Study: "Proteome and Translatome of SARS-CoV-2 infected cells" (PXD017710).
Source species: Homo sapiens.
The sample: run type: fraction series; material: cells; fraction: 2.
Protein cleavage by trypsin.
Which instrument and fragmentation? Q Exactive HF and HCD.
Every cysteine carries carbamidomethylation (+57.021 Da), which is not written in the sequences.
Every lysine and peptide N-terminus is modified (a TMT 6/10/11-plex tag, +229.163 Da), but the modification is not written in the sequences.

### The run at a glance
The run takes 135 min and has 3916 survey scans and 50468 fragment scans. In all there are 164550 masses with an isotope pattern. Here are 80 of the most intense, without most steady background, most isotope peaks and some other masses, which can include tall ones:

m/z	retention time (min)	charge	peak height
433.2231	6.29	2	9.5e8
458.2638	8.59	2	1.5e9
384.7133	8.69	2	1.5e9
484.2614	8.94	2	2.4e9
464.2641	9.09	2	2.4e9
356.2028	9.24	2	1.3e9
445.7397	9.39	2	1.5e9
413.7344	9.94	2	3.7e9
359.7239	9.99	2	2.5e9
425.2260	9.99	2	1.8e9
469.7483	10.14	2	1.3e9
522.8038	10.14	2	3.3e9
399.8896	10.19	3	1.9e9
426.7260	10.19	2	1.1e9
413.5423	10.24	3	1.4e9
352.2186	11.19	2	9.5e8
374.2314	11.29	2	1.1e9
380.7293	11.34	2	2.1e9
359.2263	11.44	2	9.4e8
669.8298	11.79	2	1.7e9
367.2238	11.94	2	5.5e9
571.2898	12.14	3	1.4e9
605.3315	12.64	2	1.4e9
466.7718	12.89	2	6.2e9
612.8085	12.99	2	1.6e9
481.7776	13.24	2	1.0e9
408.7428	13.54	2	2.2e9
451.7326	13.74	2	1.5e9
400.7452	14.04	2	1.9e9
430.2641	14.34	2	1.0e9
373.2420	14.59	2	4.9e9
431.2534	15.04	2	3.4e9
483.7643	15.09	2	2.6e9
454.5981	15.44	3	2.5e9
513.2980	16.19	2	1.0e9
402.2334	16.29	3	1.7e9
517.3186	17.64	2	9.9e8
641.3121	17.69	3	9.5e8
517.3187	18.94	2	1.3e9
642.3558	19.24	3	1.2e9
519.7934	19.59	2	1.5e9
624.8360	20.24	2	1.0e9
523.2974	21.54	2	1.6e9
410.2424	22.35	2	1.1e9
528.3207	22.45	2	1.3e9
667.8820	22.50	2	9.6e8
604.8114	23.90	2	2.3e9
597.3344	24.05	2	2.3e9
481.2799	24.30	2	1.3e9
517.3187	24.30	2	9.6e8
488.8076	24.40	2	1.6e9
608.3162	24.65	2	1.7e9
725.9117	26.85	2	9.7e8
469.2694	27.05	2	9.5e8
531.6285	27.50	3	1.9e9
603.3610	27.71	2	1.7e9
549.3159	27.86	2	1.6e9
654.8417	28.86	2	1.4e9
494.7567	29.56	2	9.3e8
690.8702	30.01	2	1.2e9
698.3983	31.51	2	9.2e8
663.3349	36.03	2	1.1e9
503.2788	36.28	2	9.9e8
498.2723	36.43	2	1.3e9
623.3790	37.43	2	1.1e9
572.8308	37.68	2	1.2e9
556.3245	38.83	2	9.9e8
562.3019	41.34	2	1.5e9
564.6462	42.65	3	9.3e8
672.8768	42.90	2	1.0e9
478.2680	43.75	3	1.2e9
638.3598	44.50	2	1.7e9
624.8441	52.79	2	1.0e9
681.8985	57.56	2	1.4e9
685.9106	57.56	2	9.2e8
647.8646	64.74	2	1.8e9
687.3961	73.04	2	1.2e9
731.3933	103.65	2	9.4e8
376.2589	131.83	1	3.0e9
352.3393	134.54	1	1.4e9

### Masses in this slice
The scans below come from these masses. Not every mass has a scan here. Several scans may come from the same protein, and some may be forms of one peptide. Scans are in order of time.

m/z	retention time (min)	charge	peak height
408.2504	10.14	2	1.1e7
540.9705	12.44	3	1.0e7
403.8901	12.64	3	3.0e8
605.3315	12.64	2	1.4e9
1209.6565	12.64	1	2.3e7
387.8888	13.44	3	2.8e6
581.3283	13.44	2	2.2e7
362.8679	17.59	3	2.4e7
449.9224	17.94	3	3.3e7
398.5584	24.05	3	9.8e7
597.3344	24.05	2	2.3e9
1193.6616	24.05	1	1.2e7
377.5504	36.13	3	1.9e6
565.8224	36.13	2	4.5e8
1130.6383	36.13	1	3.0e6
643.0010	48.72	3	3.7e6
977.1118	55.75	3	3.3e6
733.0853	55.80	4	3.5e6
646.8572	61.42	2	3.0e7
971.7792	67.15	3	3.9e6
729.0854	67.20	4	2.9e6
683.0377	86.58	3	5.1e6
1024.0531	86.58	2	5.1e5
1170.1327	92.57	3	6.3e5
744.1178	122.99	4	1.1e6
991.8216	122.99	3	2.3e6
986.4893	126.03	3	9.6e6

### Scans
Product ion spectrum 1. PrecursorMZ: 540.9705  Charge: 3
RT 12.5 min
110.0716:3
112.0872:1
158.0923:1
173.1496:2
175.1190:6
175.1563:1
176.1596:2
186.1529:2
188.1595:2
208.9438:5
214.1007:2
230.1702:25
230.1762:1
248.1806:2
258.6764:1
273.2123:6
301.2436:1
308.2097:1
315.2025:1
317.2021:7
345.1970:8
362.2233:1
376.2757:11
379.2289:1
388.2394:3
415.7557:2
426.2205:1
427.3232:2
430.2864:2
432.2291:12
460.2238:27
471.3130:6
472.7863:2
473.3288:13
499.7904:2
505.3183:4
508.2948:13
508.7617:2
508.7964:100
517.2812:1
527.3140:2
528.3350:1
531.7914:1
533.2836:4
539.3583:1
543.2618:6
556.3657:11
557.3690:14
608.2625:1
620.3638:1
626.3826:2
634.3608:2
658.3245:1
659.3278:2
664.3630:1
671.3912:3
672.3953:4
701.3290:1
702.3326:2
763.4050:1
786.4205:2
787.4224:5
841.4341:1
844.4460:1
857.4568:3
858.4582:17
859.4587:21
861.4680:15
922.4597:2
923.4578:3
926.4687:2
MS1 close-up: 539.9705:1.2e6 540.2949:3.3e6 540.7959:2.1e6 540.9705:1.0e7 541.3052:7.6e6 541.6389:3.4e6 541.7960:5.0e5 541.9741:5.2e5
Suggested sequence: RSAVNTEEEK
Confidence: 0.90
Could also be: none in contention
Source protein: Alpha-mannosidase 2 (MAN2A1, Q16706)
Ion assignments: 230.1702 is tag ion, 376.2757 is y1+, 505.3183 is y2+, 527.3140 is b3-NH3+, 634.3608 is y3+, 626.3826 is b4-NH3+, 763.4050 is y4+, 379.2289 is b5++, 112.0872 is Imm-R-NH3

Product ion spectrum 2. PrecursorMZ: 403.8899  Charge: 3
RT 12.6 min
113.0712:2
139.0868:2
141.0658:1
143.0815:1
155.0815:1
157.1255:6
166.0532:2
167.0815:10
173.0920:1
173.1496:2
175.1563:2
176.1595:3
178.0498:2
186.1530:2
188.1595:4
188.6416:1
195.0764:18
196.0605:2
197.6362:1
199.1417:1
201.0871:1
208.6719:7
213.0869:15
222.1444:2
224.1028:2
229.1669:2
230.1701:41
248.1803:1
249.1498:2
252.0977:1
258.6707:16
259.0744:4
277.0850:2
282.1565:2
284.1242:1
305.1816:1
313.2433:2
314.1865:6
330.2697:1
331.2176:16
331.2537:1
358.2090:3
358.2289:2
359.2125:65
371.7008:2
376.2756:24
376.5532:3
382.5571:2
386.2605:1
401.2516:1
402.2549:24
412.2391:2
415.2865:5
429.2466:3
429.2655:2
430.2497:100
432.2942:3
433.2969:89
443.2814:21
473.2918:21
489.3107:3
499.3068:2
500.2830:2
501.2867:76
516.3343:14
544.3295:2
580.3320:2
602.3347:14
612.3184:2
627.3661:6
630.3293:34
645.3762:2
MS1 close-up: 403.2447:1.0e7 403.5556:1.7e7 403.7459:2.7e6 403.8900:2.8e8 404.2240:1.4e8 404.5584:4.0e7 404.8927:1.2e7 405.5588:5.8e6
Suggested sequence: EAAEM[+15.9949]GK
Confidence: 0.99
Could also be: none in contention
Source protein: Elongation factor 1-alpha 1 (EEF1A1, P68104) (or a close relative)
Ion assignments: 430.2497 is b2+, 433.2969 is y2+, 501.2867 is b3+, 359.2125 is b1+, 230.1701 is tag ion, 630.3293 is b4+, 402.2549 is a2+, 376.2756 is y1+, 473.2918 is a3+, 331.2176 is a1+, 516.3343 is y3-CH4SO+, 602.3347 is a4+, 415.2865 is y2-H2O+, 259.0744 is int. EM[+15.9949]-H2O, 382.5571 is parent-CH4SO+++, 580.3320 is y3+, 282.1565 is y3-NH3++, 612.3184 is b4-H2O+, 645.3762 is y4-CH4SO+, 277.0850 is int. EM[+15.9949], 412.2391 is b2-H2O+, 188.6416 is y1++, 173.0920 is int. AE-CO, 201.0871 is int. AE, 143.0815 is int. AA

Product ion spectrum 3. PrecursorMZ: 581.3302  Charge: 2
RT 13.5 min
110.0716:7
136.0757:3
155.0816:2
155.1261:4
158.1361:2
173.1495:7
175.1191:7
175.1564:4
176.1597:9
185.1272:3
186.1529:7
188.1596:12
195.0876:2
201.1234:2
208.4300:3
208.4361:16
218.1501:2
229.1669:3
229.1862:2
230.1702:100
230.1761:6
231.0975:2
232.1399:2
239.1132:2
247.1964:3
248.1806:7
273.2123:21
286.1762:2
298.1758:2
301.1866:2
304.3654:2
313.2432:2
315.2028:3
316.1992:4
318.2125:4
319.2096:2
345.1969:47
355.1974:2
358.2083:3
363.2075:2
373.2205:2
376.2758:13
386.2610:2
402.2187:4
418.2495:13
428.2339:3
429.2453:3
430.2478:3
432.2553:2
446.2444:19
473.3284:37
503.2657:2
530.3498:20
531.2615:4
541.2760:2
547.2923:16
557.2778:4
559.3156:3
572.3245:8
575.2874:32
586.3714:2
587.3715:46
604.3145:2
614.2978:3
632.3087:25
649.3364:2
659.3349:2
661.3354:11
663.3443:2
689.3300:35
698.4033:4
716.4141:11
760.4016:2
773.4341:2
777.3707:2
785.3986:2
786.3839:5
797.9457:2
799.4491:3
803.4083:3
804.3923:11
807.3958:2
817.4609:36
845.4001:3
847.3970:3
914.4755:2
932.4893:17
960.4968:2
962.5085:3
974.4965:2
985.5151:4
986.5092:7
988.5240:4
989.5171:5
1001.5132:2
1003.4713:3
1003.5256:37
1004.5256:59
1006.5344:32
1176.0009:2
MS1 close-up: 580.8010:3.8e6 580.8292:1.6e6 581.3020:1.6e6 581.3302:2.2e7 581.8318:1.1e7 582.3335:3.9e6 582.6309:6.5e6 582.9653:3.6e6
Suggested sequence: DSAEGPK
Confidence: 0.90
Could also be: none in contention
Source protein: PR domain zinc finger protein 2 (PRDM2, Q13029)
Ion assignments: 230.1702 is tag ion, 345.1969 is b1+, 473.3284 is y2+, 817.4609 is y6+, 689.3300 is b5+, 632.3087 is b4+, 530.3498 is y3+, 376.2758 is y1+, 661.3354 is a5+, 572.3245 is parent-H2O++, 786.3839 is b6+, 614.2978 is b4-H2O+, 799.4491 is y6-H2O+, 604.3145 is a4+, 503.2657 is b3+

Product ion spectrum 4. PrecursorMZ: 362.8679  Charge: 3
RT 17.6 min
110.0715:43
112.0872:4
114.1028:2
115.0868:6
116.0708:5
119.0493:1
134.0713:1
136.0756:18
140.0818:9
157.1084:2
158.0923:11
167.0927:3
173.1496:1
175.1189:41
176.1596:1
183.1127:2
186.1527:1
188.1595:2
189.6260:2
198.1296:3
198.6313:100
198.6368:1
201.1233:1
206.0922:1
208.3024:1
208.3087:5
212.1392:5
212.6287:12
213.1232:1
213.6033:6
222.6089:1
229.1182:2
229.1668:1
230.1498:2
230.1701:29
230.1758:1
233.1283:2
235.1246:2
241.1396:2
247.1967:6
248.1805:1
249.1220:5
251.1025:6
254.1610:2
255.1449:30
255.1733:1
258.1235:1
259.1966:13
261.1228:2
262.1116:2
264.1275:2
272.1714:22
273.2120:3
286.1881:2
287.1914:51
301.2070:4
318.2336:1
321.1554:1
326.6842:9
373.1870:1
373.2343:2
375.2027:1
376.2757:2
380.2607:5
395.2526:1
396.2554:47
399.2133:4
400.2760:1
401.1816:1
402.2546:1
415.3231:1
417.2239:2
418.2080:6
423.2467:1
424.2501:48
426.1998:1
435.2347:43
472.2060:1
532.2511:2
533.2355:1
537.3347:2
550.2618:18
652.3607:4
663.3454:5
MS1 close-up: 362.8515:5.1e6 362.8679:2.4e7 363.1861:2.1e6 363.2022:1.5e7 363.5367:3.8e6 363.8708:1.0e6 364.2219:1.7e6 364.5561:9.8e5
Suggested sequence: GHLDYPR
Confidence: 0.99
Could also be: none in contention
Source protein: Alpha-mannosidase 2 (MAN2A1, Q16706)
Ion assignments: 287.1914 is b1+, 424.2501 is b2+, 396.2554 is a2+, 110.0715 is Imm-H, 435.2347 is y3+, 175.1189 is y1+, 255.1449 is y2-NH3+, 230.1701 is tag ion, 272.1714 is y2+, 136.0756 is Imm-Y, 550.2618 is y4+, 259.1966 is a1+, 212.6287 is b2++, 158.0923 is y1-NH3+, 326.6842 is b4++, 418.2080 is y3-NH3+, 663.3454 is y5+, 112.0872 is Imm-R-NH3, 652.3607 is b4+, 399.2133 is b5-H2O++, 233.1283 is int. YP-CO, 417.2239 is y3-H2O+, 254.1610 is y2-H2O+, 261.1228 is int. YP, 229.1182 is int. LD, 532.2511 is y4-H2O+, 537.3347 is b3+, 157.1084 is y1-H2O+, 533.2355 is y4-NH3+, 201.1233 is int. LD-CO

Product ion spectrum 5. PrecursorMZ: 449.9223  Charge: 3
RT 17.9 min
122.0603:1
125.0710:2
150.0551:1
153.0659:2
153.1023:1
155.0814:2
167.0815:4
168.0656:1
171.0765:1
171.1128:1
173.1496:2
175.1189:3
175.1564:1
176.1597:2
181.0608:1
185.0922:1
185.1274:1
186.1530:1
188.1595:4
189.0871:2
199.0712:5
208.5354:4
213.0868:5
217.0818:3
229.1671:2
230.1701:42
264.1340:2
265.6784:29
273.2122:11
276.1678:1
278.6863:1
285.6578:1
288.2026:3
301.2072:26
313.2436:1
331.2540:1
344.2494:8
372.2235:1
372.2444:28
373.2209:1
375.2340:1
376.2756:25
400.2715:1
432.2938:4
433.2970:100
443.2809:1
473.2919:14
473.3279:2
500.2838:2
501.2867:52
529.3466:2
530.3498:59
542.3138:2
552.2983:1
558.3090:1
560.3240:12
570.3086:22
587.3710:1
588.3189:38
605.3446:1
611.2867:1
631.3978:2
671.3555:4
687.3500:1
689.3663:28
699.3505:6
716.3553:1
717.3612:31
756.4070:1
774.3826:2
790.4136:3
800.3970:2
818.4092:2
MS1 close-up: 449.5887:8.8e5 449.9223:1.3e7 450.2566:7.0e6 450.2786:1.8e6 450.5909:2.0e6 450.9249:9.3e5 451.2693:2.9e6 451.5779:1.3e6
Suggested sequence: AAESETPGK
Confidence: 0.99
Could also be: none in contention
Source protein: Ribosomal L1 domain-containing protein 1 (RSL1D1, O76021)
Ion assignments: 433.2970 is y2+, 530.3498 is y3+, 501.2867 is b3+, 230.1701 is tag ion, 588.3189 is b4+, 717.3612 is b5+, 265.6784 is y3++, 689.3663 is a5+, 372.2444 is b2+, 301.2072 is b1+, 376.2756 is y1+, 570.3086 is b4-H2O+, 473.2919 is a3+, 560.3240 is a4+, 273.2122 is a1+, 344.2494 is a2+, 699.3505 is b5-H2O+, 199.0712 is int. ES-H2O, 217.0818 is int. ES, 790.4136 is a6+, 818.4092 is b6+, 800.3970 is b6-H2O+, 155.0814 is int. PG, 631.3978 is y4+, 189.0871 is int. ES-CO

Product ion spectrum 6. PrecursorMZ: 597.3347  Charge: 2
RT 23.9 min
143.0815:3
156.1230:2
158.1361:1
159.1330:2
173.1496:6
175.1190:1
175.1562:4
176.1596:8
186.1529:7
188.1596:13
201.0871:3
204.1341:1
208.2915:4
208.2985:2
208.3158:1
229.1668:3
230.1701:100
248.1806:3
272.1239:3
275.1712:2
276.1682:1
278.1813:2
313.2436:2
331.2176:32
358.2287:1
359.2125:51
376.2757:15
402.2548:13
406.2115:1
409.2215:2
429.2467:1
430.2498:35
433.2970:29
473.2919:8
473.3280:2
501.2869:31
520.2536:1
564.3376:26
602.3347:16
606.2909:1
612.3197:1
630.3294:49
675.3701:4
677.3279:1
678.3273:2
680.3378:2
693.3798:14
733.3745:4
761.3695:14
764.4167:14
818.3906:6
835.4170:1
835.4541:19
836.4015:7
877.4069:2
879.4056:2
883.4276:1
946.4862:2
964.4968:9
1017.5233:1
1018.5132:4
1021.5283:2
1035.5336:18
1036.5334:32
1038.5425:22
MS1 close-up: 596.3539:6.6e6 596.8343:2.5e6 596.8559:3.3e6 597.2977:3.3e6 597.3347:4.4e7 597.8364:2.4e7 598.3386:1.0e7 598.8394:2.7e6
Against scan 2, the neutral mass is about 15.99 Da lighter. Shared peaks include that scan's b1+, b2+, b3+, b4+, y1+ and y2+. Shifted by that mass: that scan's y3+ to 564.3376.
Suggested sequence: EAAEMGK
Confidence: 0.99
Could also be: none in contention
Source protein: Elongation factor 1-alpha 1 (EEF1A1, P68104) (or a close relative)
Ion assignments: 230.1701 is tag ion, 359.2125 is b1+, 630.3294 is b4+, 430.2498 is b2+, 331.2176 is a1+, 501.2869 is b3+, 433.2970 is y2+, 564.3376 is y3+, 835.4541 is y6+, 602.3347 is a4+, 376.2757 is y1+, 693.3798 is y4+, 764.4167 is y5+, 761.3695 is b5+, 402.2548 is a2+, 473.2919 is a3+, 818.3906 is b6+, 675.3701 is y4-H2O+, 733.3745 is a5+, 272.1239 is int. AAE, 201.0871 is int. AE, 143.0815 is int. AA, 409.2215 is y6-H2O++, 612.3197 is b4-H2O+

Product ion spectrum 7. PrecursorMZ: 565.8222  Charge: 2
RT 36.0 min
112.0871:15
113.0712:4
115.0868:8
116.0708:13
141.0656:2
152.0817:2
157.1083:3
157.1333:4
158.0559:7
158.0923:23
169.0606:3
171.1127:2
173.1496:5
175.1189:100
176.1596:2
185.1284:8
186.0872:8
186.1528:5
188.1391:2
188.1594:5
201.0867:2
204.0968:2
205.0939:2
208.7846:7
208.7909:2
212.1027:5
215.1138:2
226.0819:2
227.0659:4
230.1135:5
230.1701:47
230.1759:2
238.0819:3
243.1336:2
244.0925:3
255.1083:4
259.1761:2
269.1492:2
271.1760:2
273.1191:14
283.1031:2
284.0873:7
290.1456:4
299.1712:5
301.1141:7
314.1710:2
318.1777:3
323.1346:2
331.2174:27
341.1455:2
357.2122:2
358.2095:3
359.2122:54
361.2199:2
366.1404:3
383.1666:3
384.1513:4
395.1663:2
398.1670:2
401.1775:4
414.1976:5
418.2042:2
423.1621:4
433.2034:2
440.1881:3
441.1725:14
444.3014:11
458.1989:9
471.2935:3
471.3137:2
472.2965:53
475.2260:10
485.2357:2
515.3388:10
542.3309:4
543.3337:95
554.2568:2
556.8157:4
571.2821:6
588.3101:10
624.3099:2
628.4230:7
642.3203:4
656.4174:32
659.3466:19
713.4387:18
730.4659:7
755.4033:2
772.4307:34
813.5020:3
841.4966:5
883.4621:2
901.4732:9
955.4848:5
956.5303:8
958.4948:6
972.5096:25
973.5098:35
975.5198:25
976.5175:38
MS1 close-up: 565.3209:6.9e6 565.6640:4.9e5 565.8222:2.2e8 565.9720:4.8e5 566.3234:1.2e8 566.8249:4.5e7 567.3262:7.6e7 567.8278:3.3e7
Suggested sequence: ELALGQDR
Confidence: 0.99
Could also be: none in contention
Source protein: D-dopachrome decarboxylase (DDT, P30046) (or a close relative)
Ion assignments: 175.1189 is y1+, 543.3337 is b3+, 359.2122 is b1+, 472.2965 is b2+, 230.1701 is tag ion, 772.4307 is y7+, 656.4174 is b4+, 331.2174 is a1+, 158.0923 is y1-NH3+, 659.3466 is y6+, 713.4387 is b5+, 112.0871 is Imm-R-NH3, 273.1191 is y2-NH3+, 444.3014 is a2+, 515.3388 is a3+, 588.3101 is y5+, 475.2260 is y4+, 458.1989 is y4-NH3+, 956.5303 is b7+, 186.0872 is int. GQ, 185.1284 is int. LA, 628.4230 is a4+, 301.1141 is int. GQD, 571.2821 is y5-NH3+, 841.4966 is b6+, 299.1712 is int. LGQ, 414.1976 is int. LGQD, 401.1775 is y3-NH3+, 642.3203 is y6-NH3+, 556.8157 is parent-H2O++, 157.1333 is int. LA-CO, 290.1456 is y2+, 813.5020 is a6+, 157.1083 is y1-H2O+, 244.0925 is int. QD, 171.1127 is int. LG, 755.4033 is y7-NH3+, 418.2042 is y3+

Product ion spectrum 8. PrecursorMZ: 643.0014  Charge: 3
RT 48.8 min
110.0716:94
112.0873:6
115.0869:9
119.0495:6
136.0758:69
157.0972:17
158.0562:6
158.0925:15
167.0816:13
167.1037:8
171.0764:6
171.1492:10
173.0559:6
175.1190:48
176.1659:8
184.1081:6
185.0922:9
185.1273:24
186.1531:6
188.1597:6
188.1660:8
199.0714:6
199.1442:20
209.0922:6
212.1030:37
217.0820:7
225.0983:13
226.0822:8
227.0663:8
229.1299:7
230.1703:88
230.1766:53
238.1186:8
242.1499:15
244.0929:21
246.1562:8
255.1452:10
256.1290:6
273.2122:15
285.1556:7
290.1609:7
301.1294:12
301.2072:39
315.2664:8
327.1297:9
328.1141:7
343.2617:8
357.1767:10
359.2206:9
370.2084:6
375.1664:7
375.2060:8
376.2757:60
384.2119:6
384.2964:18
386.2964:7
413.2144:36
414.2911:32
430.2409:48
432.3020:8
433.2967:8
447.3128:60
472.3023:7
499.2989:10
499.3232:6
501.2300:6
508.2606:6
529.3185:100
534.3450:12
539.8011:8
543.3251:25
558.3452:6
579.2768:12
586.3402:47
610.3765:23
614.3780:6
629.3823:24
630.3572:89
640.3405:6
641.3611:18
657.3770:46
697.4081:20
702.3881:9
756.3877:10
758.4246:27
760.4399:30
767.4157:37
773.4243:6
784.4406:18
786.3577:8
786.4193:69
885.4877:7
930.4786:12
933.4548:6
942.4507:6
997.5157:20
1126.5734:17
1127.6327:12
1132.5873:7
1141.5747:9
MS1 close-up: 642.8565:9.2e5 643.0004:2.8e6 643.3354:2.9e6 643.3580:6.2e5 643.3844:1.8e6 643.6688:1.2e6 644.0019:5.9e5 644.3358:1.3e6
Suggested sequence: ALN[+0.9840]GAEPNYHSLPSAR
Confidence: 0.99
Could also be: none in contention
Source protein: Ragulator complex protein LAMTOR1 (LAMTOR1, Q6IAA8)
Ion assignments: 529.3185 is b3+, 110.0716 is Imm-H, 630.3572 is y6+, 230.1703 is tag ion, 786.4193 is b6+, 136.0758 is Imm-Y, 175.1190 is y1+, 430.2409 is y4+, 586.3402 is b4+, 657.3770 is b5+, 301.2072 is b1+, 212.1030 is int. PN, 767.4157 is y7+, 413.2144 is y4-NH3+, 414.2911 is b2+, 758.4246 is a6+, 543.3251 is y5+, 629.3823 is a5+, 244.0929 is int. N[+0.9840]GA, 997.5157 is b8+, 157.0972 is int. PS-CO, 273.2122 is a1+, 158.0925 is y1-NH3+, 225.0983 is int. HS, 167.0816 is int. PS-H2O, 930.4786 is y8+, 301.1294 is int. YH, 357.1767 is int. LN[+0.9840]GA, 1141.5747 is y10+, 185.0922 is int. PS, 375.2060 is y7-H2O++, 238.1186 is int. PSA-H2O, 246.1562 is y2+, 375.1664 is int. PNY, 386.2964 is a2+, 229.1299 is y2-NH3+, 384.2119 is y7++, 184.1081 is int. PN-CO, 173.0559 is int. N[+0.9840]G, 558.3452 is a4+, 112.0873 is Imm-R-NH3, 256.1290 is int. PSA

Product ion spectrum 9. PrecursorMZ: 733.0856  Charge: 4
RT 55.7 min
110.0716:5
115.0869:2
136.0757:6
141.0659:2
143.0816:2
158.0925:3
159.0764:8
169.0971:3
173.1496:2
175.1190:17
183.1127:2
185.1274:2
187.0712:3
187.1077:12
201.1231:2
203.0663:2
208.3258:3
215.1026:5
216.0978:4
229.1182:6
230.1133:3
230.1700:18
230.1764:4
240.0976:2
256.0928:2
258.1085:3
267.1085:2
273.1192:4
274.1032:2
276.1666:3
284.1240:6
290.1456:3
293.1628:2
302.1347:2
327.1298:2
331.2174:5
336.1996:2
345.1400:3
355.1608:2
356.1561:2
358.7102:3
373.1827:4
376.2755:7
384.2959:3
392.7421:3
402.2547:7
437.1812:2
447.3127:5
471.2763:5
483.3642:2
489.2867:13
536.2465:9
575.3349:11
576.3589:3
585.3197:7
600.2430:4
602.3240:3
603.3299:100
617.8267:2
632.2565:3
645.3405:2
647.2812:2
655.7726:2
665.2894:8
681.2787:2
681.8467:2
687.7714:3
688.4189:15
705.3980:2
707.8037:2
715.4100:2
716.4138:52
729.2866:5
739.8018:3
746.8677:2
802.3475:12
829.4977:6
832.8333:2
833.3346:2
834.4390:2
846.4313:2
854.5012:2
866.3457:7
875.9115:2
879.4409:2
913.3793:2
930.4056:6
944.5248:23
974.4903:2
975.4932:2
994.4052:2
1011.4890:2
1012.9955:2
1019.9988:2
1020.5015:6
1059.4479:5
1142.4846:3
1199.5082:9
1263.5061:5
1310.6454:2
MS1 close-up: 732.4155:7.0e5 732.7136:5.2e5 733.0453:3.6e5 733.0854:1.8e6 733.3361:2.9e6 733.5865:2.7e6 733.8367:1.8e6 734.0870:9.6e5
Suggested sequence: TASNIIDVSAADSQGM[+15.9949]EQHEYM[+15.9949]DR
Confidence: 0.99
Could also be: none in contention
Source protein: Ragulator complex protein LAMTOR1 (LAMTOR1, Q6IAA8)
Ion assignments: 603.3299 is b4+, 716.4138 is b5+, 944.5248 is b7+, 230.1700 is tag ion, 175.1190 is y1+, 688.4189 is a5+, 489.2867 is b3+, 802.3475 is y6-CH4SO+, 187.1077 is int. VS, 575.3349 is a4+, 536.2465 is y4-CH4SO+, 159.0764 is int. AS, 665.2894 is y5-CH4SO+, 402.2547 is b2+, 585.3197 is b4-H2O+, 866.3457 is y6+, 829.4977 is b6+, 930.4056 is y7-CH4SO+, 284.1240 is int. DVS-H2O, 229.1182 is int. ID, 136.0757 is Imm-Y, 110.0716 is Imm-H, 1059.4479 is y8-CH4SO+, 215.1026 is int. DV, 729.2866 is y5+, 471.2763 is b3-H2O+, 1263.5061 is y10-CH4SO+, 331.2174 is b1+, 273.1192 is y2-NH3+, 373.1827 is y3-CH4SO+, 600.2430 is y4+, 216.0978 is int. SQ, 169.0971 is int. VS-H2O, 187.0712 is int. AD, 158.0925 is y1-NH3+, 258.1085 is int. EQ, 345.1400 is int. SAAD, 230.1133 is int. SAA, 290.1456 is y2+, 302.1347 is int. DVS, 115.0869 is int. AA-CO, 143.0816 is int. AA, 994.4052 is y7+, 203.0663 is int. DS, 437.1812 is y3+, 256.0928 is int. ADS-H2O, 141.0659 is int. AS-H2O, 274.1032 is int. ADS, 240.0976 is int. EQ-H2O, 201.1231 is int. ID-CO, 267.1085 is int. HE

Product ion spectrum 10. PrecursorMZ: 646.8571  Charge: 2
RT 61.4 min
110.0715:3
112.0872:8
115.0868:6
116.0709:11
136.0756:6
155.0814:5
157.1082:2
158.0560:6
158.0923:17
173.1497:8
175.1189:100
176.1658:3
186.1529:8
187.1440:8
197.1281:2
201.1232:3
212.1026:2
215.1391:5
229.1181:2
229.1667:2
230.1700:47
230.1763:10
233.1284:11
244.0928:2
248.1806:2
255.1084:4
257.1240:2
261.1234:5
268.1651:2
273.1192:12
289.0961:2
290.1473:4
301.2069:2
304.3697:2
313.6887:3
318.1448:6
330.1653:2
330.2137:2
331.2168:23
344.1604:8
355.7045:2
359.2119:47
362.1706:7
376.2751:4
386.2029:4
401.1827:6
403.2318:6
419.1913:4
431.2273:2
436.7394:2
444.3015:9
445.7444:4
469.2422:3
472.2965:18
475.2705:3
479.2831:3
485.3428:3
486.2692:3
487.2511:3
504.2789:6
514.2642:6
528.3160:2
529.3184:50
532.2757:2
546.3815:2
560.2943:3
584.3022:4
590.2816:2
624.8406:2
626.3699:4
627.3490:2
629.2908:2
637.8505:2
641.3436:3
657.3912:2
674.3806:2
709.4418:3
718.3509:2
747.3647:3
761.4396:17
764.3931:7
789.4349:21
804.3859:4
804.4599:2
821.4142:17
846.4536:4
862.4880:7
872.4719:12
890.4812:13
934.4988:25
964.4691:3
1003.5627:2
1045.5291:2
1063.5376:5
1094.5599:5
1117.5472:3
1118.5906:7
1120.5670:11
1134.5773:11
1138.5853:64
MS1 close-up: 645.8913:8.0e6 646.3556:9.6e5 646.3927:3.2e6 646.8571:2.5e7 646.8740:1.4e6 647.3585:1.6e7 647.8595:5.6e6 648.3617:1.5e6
Suggested sequence: ELGPYTLDR
Confidence: 0.99
Could also be: none in contention
Source protein: Mucin-16 (MUC16, Q8WXI7)
Ion assignments: 175.1189 is y1+, 529.3184 is b3+, 359.2119 is b1+, 230.1700 is tag ion, 934.4988 is y8+, 331.2168 is a1+, 789.4349 is b5+, 472.2965 is b2+, 821.4142 is y7+, 158.0923 is y1-NH3+, 761.4396 is a5+, 890.4812 is b6+, 872.4719 is b6-H2O+, 273.1192 is y2-NH3+, 233.1284 is int. PY-CO, 444.3015 is a2+, 344.1604 is int. PYT-H2O, 187.1440 is int. TL-CO, 112.0872 is Imm-R-NH3, 862.4880 is a6+, 362.1706 is int. PYT, 764.3931 is y6+, 1118.5906 is b8+, 403.2318 is y3+, 136.0756 is Imm-Y, 504.2789 is y4+, 318.1448 is int. GPY, 155.0814 is int. GP, 261.1234 is int. PY, 215.1391 is int. TL, 290.1473 is y2+, 386.2029 is y3-NH3+, 419.1913 is int. GPYT, 804.3859 is y7-NH3+, 626.3699 is b4+, 747.3647 is y6-NH3+, 201.1232 is int. LD-CO, 486.2692 is y4-H2O+, 487.2511 is y4-NH3+, 330.1653 is int. TLD, 431.2273 is int. LGPY, 268.1651 is int. LGP, 590.2816 is int. PYTLD, 157.1082 is y1-H2O+, 229.1181 is int. LD, 637.8505 is parent-H2O++, 1003.5627 is b7+, 197.1281 is int. TL-H2O

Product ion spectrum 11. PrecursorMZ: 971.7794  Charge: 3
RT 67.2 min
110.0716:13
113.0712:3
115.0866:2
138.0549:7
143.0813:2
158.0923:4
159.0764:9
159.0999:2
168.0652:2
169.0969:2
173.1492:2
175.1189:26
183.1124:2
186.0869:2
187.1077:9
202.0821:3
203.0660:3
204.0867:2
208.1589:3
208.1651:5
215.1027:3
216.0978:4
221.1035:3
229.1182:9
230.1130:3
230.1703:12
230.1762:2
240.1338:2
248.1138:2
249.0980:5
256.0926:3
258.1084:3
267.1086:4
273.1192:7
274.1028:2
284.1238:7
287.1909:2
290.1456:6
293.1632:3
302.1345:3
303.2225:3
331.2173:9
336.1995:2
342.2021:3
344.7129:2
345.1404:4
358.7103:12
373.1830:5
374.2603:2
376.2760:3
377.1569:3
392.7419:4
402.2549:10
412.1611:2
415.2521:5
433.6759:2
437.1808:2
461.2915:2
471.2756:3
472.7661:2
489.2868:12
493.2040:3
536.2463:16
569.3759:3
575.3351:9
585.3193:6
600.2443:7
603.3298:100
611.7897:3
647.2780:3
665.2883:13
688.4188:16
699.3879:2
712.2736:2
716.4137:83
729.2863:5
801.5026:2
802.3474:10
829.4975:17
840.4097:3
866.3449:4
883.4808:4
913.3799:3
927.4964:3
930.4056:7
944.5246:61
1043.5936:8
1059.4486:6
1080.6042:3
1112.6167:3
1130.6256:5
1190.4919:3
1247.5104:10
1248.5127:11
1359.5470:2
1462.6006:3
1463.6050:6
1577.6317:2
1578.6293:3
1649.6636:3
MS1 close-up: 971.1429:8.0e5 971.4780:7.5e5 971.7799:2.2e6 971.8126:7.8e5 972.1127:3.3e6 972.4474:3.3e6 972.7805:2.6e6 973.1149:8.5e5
Relative to scan 9, the neutral mass is about 16.00 Da lighter. The peaks in common include scan 9's b6+, b7+, y1+, y2+, y3+, y4+, y5+ and y6+.
Suggested sequence: TASNIIDVSAADSQGMEQHEYM[+15.9949]DR
Confidence: 0.99
Could also be: none in contention
Source protein: Ragulator complex protein LAMTOR1 (LAMTOR1, Q6IAA8)
Ion assignments: 603.3298 is b4+, 716.4137 is b5+, 944.5246 is b7+, 175.1189 is y1+, 829.4975 is b6+, 688.4188 is a5+, 536.2463 is y4-CH4SO+, 665.2883 is y5-CH4SO+, 110.0716 is Imm-H, 489.2868 is b3+, 230.1703 is tag ion, 1248.5127 is y10-CH4SO+ isotope, 802.3474 is y6-CH4SO+, 1247.5104 is y10-CH4SO+, 402.2549 is b2+, 229.1182 is int. ID, 331.2173 is b1+, 159.0764 is int. AS, 187.1077 is int. VS, 575.3351 is a4+, 1043.5936 is b8+, 273.1192 is y2-NH3+, 930.4056 is y7-CH4SO+, 600.2443 is y4+, 284.1238 is int. DVS-H2O, 1059.4486 is y8-CH4SO+, 290.1456 is y2+, 1463.6050 is y12-CH4SO+ isotope, 585.3193 is b4-H2O+, 1130.6256 is b9+, 373.1830 is y3-CH4SO+, 249.0980 is int. HE-H2O, 729.2863 is y5+, 267.1086 is int. HE, 216.0978 is int. SQ, 158.0923 is y1-NH3+, 866.3449 is y6+, 345.1404 is int. SAAD, 342.2021 is int. IID, 230.1130 is int. SAA, 1462.6006 is y12-CH4SO+, 1112.6167 is b9-H2O+, 258.1084 is int. EQ, 1578.6293 is y13-CH4SO+ isotope, 1190.4919 is y9-CH4SO+, 215.1027 is int. DV, 471.2756 is b3-H2O+, 202.0821 is int. SN, 203.0660 is int. DS, 302.1345 is int. DVS, 303.2225 is a1+, 927.4964 is b7-NH3+, 256.0926 is int. ADS-H2O, 437.1808 is y3+, 374.2603 is a2+, 801.5026 is a6+, 186.0869 is int. QG, 143.0813 is int. AA, 169.0969 is int. VS-H2O, 1577.6317 is y13-CH4SO+, 274.1028 is int. ADS, 699.3879 is b5-NH3+, 461.2915 is a3+, 433.6759 is y6++, 115.0866 is int. AA-CO

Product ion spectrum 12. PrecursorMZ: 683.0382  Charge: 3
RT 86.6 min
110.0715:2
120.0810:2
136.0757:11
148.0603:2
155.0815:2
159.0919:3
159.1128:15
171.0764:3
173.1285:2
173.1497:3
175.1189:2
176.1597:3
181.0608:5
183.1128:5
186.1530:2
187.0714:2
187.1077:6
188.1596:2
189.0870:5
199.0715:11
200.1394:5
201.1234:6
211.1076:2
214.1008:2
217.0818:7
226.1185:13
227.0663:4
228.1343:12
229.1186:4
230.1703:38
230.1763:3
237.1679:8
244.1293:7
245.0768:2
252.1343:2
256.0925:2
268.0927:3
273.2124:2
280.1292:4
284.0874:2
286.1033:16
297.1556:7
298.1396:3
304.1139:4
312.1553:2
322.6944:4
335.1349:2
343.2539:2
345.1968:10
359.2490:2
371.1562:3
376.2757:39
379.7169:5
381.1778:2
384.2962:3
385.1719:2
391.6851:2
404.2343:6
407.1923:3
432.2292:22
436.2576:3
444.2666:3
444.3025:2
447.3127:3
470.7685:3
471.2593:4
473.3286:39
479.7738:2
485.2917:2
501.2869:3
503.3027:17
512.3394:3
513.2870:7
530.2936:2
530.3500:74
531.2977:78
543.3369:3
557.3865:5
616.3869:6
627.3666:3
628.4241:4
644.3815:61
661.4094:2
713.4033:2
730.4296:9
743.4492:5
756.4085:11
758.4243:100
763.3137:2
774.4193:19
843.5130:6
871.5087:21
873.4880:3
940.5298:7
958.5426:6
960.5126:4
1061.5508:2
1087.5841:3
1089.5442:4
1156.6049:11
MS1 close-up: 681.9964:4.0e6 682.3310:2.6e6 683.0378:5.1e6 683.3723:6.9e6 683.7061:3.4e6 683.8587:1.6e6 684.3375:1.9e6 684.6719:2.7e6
Suggested sequence: DSVINLSESVEDGPK
Confidence: 0.99
Could also be: none in contention
Source protein: Alpha-mannosidase 2 (MAN2A1, Q16706)
Ion assignments: 758.4243 is b5+, 531.2977 is b3+, 530.3500 is y3+, 644.3815 is b4+, 473.3286 is y2+, 376.2757 is y1+, 230.1703 is tag ion, 432.2292 is b2+, 871.5087 is b6+, 774.4193 is y5+, 503.3027 is a3+, 286.1033 is int. SES-H2O, 159.1128 is int. SV-CO, 228.1343 is int. IN, 756.4085 is y5-H2O+, 1156.6049 is b9-H2O+, 199.0715 is int. SE-H2O, 345.1968 is b1+, 730.4296 is a5+, 237.1679 is y2++, 940.5298 is b7-H2O+, 513.2870 is b3-H2O+, 217.0818 is int. SE, 843.5130 is a6+, 616.3869 is a4+, 201.1234 is int. LS, 958.5426 is b7+, 187.1077 is int. SV, 404.2343 is a2+, 183.1128 is int. LS-H2O, 189.0870 is int. SE-CO, 200.1394 is int. IN-CO, 229.1186 is int. VE, 960.5126 is y7+, 227.0663 is int. ED-H2O, 304.1139 is int. SES, 873.4880 is y6+, 627.3666 is y4-H2O+, 512.3394 is y3-H2O+, 1087.5841 is b8+, 173.1285 is int. LS-CO, 359.2490 is y1-NH3+, 155.0815 is int. GP, 211.1076 is int. VE-H2O, 245.0768 is int. ED

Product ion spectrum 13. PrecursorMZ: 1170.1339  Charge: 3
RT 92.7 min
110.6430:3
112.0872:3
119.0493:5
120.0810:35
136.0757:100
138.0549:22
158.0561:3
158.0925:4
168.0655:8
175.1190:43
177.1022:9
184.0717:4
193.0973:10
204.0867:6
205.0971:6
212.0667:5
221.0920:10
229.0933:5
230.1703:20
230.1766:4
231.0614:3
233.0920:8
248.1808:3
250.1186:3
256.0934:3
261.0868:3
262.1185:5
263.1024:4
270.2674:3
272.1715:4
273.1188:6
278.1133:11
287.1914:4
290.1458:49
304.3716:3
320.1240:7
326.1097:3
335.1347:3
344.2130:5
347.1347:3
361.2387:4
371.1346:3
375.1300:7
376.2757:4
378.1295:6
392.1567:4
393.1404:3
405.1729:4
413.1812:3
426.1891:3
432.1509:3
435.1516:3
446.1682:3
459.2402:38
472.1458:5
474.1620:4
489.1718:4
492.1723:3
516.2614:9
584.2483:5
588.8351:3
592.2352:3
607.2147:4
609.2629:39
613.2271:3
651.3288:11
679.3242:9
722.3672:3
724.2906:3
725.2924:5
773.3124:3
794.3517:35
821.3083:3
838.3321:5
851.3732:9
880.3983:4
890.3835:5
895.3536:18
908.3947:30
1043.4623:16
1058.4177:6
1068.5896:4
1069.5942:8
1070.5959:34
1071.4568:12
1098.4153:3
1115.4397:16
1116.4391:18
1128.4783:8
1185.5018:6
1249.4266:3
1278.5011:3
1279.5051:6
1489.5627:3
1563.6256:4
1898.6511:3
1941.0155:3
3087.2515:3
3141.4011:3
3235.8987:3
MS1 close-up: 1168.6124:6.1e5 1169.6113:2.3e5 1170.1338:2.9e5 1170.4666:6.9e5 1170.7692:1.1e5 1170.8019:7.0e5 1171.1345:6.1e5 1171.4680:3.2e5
Suggested sequence: GGDGYDGGYGGFDDYGGYNNYGYGNDGFDDR
Confidence: 0.99
Could also be: none in contention
Source protein: Heterogeneous nuclear ribonucleoprotein H3 (HNRNPH3, P31942)
Ion assignments: 136.0757 is Imm-Y, 290.1458 is y2+, 175.1190 is y1+, 609.2629 is y5+, 459.2402 is b3+, 120.0810 is Imm-F, 794.3517 is b6+, 908.3947 is b8+, 230.1703 is tag ion, 1116.4391 is y10+ isotope, 895.3536 is y8+, 1115.4397 is y10+, 1043.4623 is a9+, 1071.4568 is b9+, 651.3288 is a5+, 278.1133 is int. YN, 221.0920 is int. GY, 193.0973 is int. GY-CO, 851.3732 is b7+, 516.2614 is b4+, 177.1022 is int. GF-CO, 679.3242 is b5+, 1128.4783 is b10+, 320.1240 is int. GFD, 1185.5018 is b11+, 1058.4177 is y9+, 273.1188 is y2-NH3+, 205.0971 is int. GF, 378.1295 is int. FDD, 229.0933 is int. NN, 262.1185 is int. GGF, 890.3835 is b8-H2O+, 838.3321 is y7+, 344.2130 is b2+, 405.1729 is y3+, 263.1024 is int. FD, 392.1567 is int. YNN, 158.0925 is y1-NH3+, 880.3983 is a8+, 287.1914 is b1+, 250.1186 is int. YN-CO, 1489.5627 is y13-NH3+, 724.2906 is y6+, 435.1516 is int. GFDD, 393.1404 is int. GDGY, 112.0872 is Imm-R-NH3, 335.1347 is int. GYN, 592.2352 is y5-NH3+, 821.3083 is y7-NH3+, 1098.4153 is y10-NH3+, 1278.5011 is y11+, 231.0614 is int. DD

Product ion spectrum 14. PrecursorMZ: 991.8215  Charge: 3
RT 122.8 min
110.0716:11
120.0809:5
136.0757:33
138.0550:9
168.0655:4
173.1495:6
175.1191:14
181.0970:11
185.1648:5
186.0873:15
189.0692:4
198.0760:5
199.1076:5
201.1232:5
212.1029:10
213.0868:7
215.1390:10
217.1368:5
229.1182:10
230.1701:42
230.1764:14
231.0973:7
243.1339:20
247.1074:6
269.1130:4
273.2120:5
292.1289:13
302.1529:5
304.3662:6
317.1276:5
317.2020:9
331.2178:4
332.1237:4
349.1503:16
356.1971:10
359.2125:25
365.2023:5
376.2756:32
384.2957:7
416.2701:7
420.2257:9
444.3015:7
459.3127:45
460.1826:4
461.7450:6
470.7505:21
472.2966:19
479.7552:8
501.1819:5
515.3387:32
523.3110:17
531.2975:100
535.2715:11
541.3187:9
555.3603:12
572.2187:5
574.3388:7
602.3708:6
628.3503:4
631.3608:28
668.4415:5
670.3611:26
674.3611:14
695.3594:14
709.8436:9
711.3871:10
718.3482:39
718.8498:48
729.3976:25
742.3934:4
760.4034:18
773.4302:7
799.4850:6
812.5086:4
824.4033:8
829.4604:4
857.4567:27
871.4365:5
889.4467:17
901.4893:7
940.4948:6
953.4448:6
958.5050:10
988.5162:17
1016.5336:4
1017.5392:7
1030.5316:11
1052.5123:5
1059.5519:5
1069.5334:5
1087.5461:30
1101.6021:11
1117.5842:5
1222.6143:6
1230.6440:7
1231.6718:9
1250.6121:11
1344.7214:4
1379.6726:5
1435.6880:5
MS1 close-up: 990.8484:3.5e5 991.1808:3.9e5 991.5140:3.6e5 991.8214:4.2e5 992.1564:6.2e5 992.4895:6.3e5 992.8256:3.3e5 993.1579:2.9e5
Suggested sequence: SVDPTQTEYQGMIEIVEEGDM[+15.9949]K
Confidence: 0.99
Could also be: none in contention
Source protein: Cold shock domain-containing protein E1 (CSDE1, O75534)
Ion assignments: 531.2975 is b3+, 459.3127 is y2-CH4SO+, 230.1701 is tag ion, 136.0757 is Imm-Y, 376.2756 is y1+, 1087.5461 is b8+, 631.3608 is y4-CH4SO+, 857.4567 is b6+, 729.3976 is b5+, 760.4034 is y5-CH4SO+, 988.5162 is y7-CH4SO+, 523.3110 is y2+, 889.4467 is y6-CH4SO+, 349.1503 is int. YQG, 695.3594 is y4+, 1250.6121 is b9+, 1101.6021 is y8-CH4SO+, 958.5050 is b7+, 711.3871 is b5-H2O+, 317.2020 is b1+, 824.4033 is y5+, 416.2701 is b2+, 574.3388 is y3-CH4SO+, 1230.6440 is y9-CH4SO+, 940.4948 is b7-H2O+, 1222.6143 is a9+, 953.4448 is y6+, 317.1276 is int. QGM, 1069.5334 is b8-H2O+, 1052.5123 is y7+, 1059.5519 is a8+, 1435.6880 is b11+, 302.1529 is int. GMI, 628.3503 is b4+, 829.4604 is a6+

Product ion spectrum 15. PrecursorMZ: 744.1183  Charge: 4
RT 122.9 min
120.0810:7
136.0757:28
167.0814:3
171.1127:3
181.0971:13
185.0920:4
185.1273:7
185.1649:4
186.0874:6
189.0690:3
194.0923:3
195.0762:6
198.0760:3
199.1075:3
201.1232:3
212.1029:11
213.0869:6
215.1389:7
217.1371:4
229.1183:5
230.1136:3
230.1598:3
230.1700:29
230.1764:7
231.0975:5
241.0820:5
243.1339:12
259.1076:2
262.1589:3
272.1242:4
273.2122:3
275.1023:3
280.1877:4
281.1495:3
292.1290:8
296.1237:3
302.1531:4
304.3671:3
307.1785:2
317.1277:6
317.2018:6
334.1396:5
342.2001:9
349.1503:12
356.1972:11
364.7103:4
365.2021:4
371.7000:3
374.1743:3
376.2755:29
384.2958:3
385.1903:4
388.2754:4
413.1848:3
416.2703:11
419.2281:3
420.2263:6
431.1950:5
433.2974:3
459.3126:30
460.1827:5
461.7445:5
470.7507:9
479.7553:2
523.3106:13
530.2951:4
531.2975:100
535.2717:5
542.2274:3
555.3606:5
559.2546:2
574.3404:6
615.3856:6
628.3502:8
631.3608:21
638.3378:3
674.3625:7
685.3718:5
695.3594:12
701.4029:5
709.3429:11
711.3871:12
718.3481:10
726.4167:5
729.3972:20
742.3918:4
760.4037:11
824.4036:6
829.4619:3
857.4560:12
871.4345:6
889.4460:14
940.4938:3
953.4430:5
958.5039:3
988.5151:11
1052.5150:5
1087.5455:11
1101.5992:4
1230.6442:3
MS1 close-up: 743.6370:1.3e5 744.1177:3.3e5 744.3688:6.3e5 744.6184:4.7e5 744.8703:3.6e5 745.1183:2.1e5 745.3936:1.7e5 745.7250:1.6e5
Same neutral mass as scan 14, in a different charge state and at about the same time. The peaks in common include that scan's b7+, b8+, y1+, y2+, y4+, y5+, y6+ and y7+.
Suggested sequence: SVDPTQTEYQGMIEIVEEGDM[+15.9949]K
Confidence: 0.99
Could also be: none in contention
Source protein: Cold shock domain-containing protein E1 (CSDE1, O75534)
Ion assignments: 531.2975 is b3+, 459.3126 is y2-CH4SO+, 376.2755 is y1+, 230.1700 is tag ion, 136.0757 is Imm-Y, 631.3608 is y4-CH4SO+, 729.3972 is b5+, 889.4460 is y6-CH4SO+, 523.3106 is y2+, 857.4560 is b6+, 695.3594 is y4+, 349.1503 is int. YQG, 711.3871 is b5-H2O+, 416.2703 is b2+, 1087.5455 is b8+, 760.4037 is y5-CH4SO+, 988.5151 is y7-CH4SO+, 342.2001 is int. EIV, 628.3502 is b4+, 317.2018 is b1+, 824.4036 is y5+, 317.1277 is int. QGM, 574.3404 is y3-CH4SO+, 1052.5150 is y7+, 953.4430 is y6+, 431.1950 is int. GMIE, 701.4029 is a5+, 302.1531 is int. GMI, 388.2754 is a2+, 1101.5992 is y8-CH4SO+, 958.5039 is b7+, 829.4619 is a6+, 638.3378 is y3+, 262.1589 is y2++, 374.1743 is int. MIE, 230.1598 is y2-CH4SO++, 940.4938 is b7-H2O+, 1230.6442 is y9-CH4SO+

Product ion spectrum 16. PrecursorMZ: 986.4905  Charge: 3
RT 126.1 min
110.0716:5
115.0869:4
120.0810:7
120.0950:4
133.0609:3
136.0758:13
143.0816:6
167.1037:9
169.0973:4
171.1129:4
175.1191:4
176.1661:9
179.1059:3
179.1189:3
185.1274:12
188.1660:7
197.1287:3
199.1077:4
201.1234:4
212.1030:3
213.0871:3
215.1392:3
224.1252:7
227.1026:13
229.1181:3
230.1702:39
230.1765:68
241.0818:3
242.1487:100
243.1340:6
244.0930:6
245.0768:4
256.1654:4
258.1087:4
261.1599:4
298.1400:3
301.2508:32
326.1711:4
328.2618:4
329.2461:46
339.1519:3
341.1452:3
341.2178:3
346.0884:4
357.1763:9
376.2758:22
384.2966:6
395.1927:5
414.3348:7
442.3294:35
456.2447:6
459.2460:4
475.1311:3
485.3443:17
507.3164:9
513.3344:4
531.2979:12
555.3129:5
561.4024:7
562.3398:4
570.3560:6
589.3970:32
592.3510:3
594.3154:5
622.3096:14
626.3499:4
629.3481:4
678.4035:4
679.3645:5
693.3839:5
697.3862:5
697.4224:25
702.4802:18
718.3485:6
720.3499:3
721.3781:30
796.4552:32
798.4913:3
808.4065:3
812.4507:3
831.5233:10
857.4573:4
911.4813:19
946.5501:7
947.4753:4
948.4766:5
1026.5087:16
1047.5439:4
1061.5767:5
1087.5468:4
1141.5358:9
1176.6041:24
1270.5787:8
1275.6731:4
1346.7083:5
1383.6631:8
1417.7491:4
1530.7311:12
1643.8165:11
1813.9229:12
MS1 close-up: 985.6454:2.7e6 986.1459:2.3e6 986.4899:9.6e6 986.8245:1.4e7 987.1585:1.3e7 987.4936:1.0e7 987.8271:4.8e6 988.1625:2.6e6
Compared with scan 14, this peptide measures about 15.99 Da lighter. Shared peaks include that scan's b3+, b6+, b8+ and y1+. Shifted by that mass: that scan's y2+ to 507.3164, y4+ to 679.3645, y5+ to 808.4065.
Suggested sequence: SVDPTQTEYQGMIEIVEEGDMK
Confidence: 0.90
Could also be: none in contention
Source protein: Cold shock domain-containing protein E1 (CSDE1, O75534)
Ion assignments: 230.1702 is tag ion, 376.2758 is y1+, 136.0758 is Imm-Y, 531.2979 is b3+, 507.3164 is y2+, 679.3645 is y4+, 857.4573 is b6+, 1087.5468 is b8+, 808.4065 is y5+

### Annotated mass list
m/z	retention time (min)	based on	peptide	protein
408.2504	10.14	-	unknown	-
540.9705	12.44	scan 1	RSAVNTEEEK	MAN2A1
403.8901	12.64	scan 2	EAAEM[+15.9949]GK	EEF1A1 (or a close relative)
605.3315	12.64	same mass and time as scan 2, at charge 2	EAAEM[+15.9949]GK	EEF1A1 (or a close relative)
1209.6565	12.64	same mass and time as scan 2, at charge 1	EAAEM[+15.9949]GK	EEF1A1 (or a close relative)
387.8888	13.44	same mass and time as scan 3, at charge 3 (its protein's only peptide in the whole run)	DSAEGPK	PRDM2 (rests on one peptide)
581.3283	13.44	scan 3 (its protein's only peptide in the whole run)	DSAEGPK	PRDM2 (rests on one peptide)
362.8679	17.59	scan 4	GHLDYPR	MAN2A1
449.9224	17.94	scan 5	AAESETPGK	RSL1D1
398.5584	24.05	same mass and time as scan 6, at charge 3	EAAEMGK	EEF1A1 (or a close relative)
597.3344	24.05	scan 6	EAAEMGK	EEF1A1 (or a close relative)
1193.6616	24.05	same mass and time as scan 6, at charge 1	EAAEMGK	EEF1A1 (or a close relative)
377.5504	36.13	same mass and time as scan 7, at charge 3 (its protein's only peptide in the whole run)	ELALGQDR	DDT (or a close relative) (rests on one peptide)
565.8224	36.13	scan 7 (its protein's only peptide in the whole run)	ELALGQDR	DDT (or a close relative) (rests on one peptide)
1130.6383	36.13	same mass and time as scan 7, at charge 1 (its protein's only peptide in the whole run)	ELALGQDR	DDT (or a close relative) (rests on one peptide)
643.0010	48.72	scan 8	ALN[+0.9840]GAEPNYHSLPSAR	LAMTOR1
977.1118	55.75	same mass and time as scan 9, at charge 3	TASNIIDVSAADSQGM[+15.9949]EQHEYM[+15.9949]DR	LAMTOR1
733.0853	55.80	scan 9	TASNIIDVSAADSQGM[+15.9949]EQHEYM[+15.9949]DR	LAMTOR1
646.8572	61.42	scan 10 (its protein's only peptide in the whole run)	ELGPYTLDR	MUC16 (rests on one peptide)
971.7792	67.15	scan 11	TASNIIDVSAADSQGMEQHEYM[+15.9949]DR	LAMTOR1
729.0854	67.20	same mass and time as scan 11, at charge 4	TASNIIDVSAADSQGMEQHEYM[+15.9949]DR	LAMTOR1
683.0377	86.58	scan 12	DSVINLSESVEDGPK	MAN2A1
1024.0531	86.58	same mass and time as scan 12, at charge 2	DSVINLSESVEDGPK	MAN2A1
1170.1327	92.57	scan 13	GGDGYDGGYGGFDDYGGYNNYGYGNDGFDDR	HNRNPH3
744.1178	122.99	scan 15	SVDPTQTEYQGMIEIVEEGDM[+15.9949]K	CSDE1
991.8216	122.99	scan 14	SVDPTQTEYQGMIEIVEEGDM[+15.9949]K	CSDE1
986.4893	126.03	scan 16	SVDPTQTEYQGMIEIVEEGDMK	CSDE1

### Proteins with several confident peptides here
- Scans 1, 4 and 12: 3 peptides of Alpha-mannosidase 2 (MAN2A1, Q16706). These scans cover residues 29-35, 74-88 and 987-996 of its 1144 residues.
- Scans 8, 9 and 11: 2 peptides of Ragulator complex protein LAMTOR1 (LAMTOR1, Q6IAA8). These scans cover residues 32-47 and 61-84 of its 161 residues.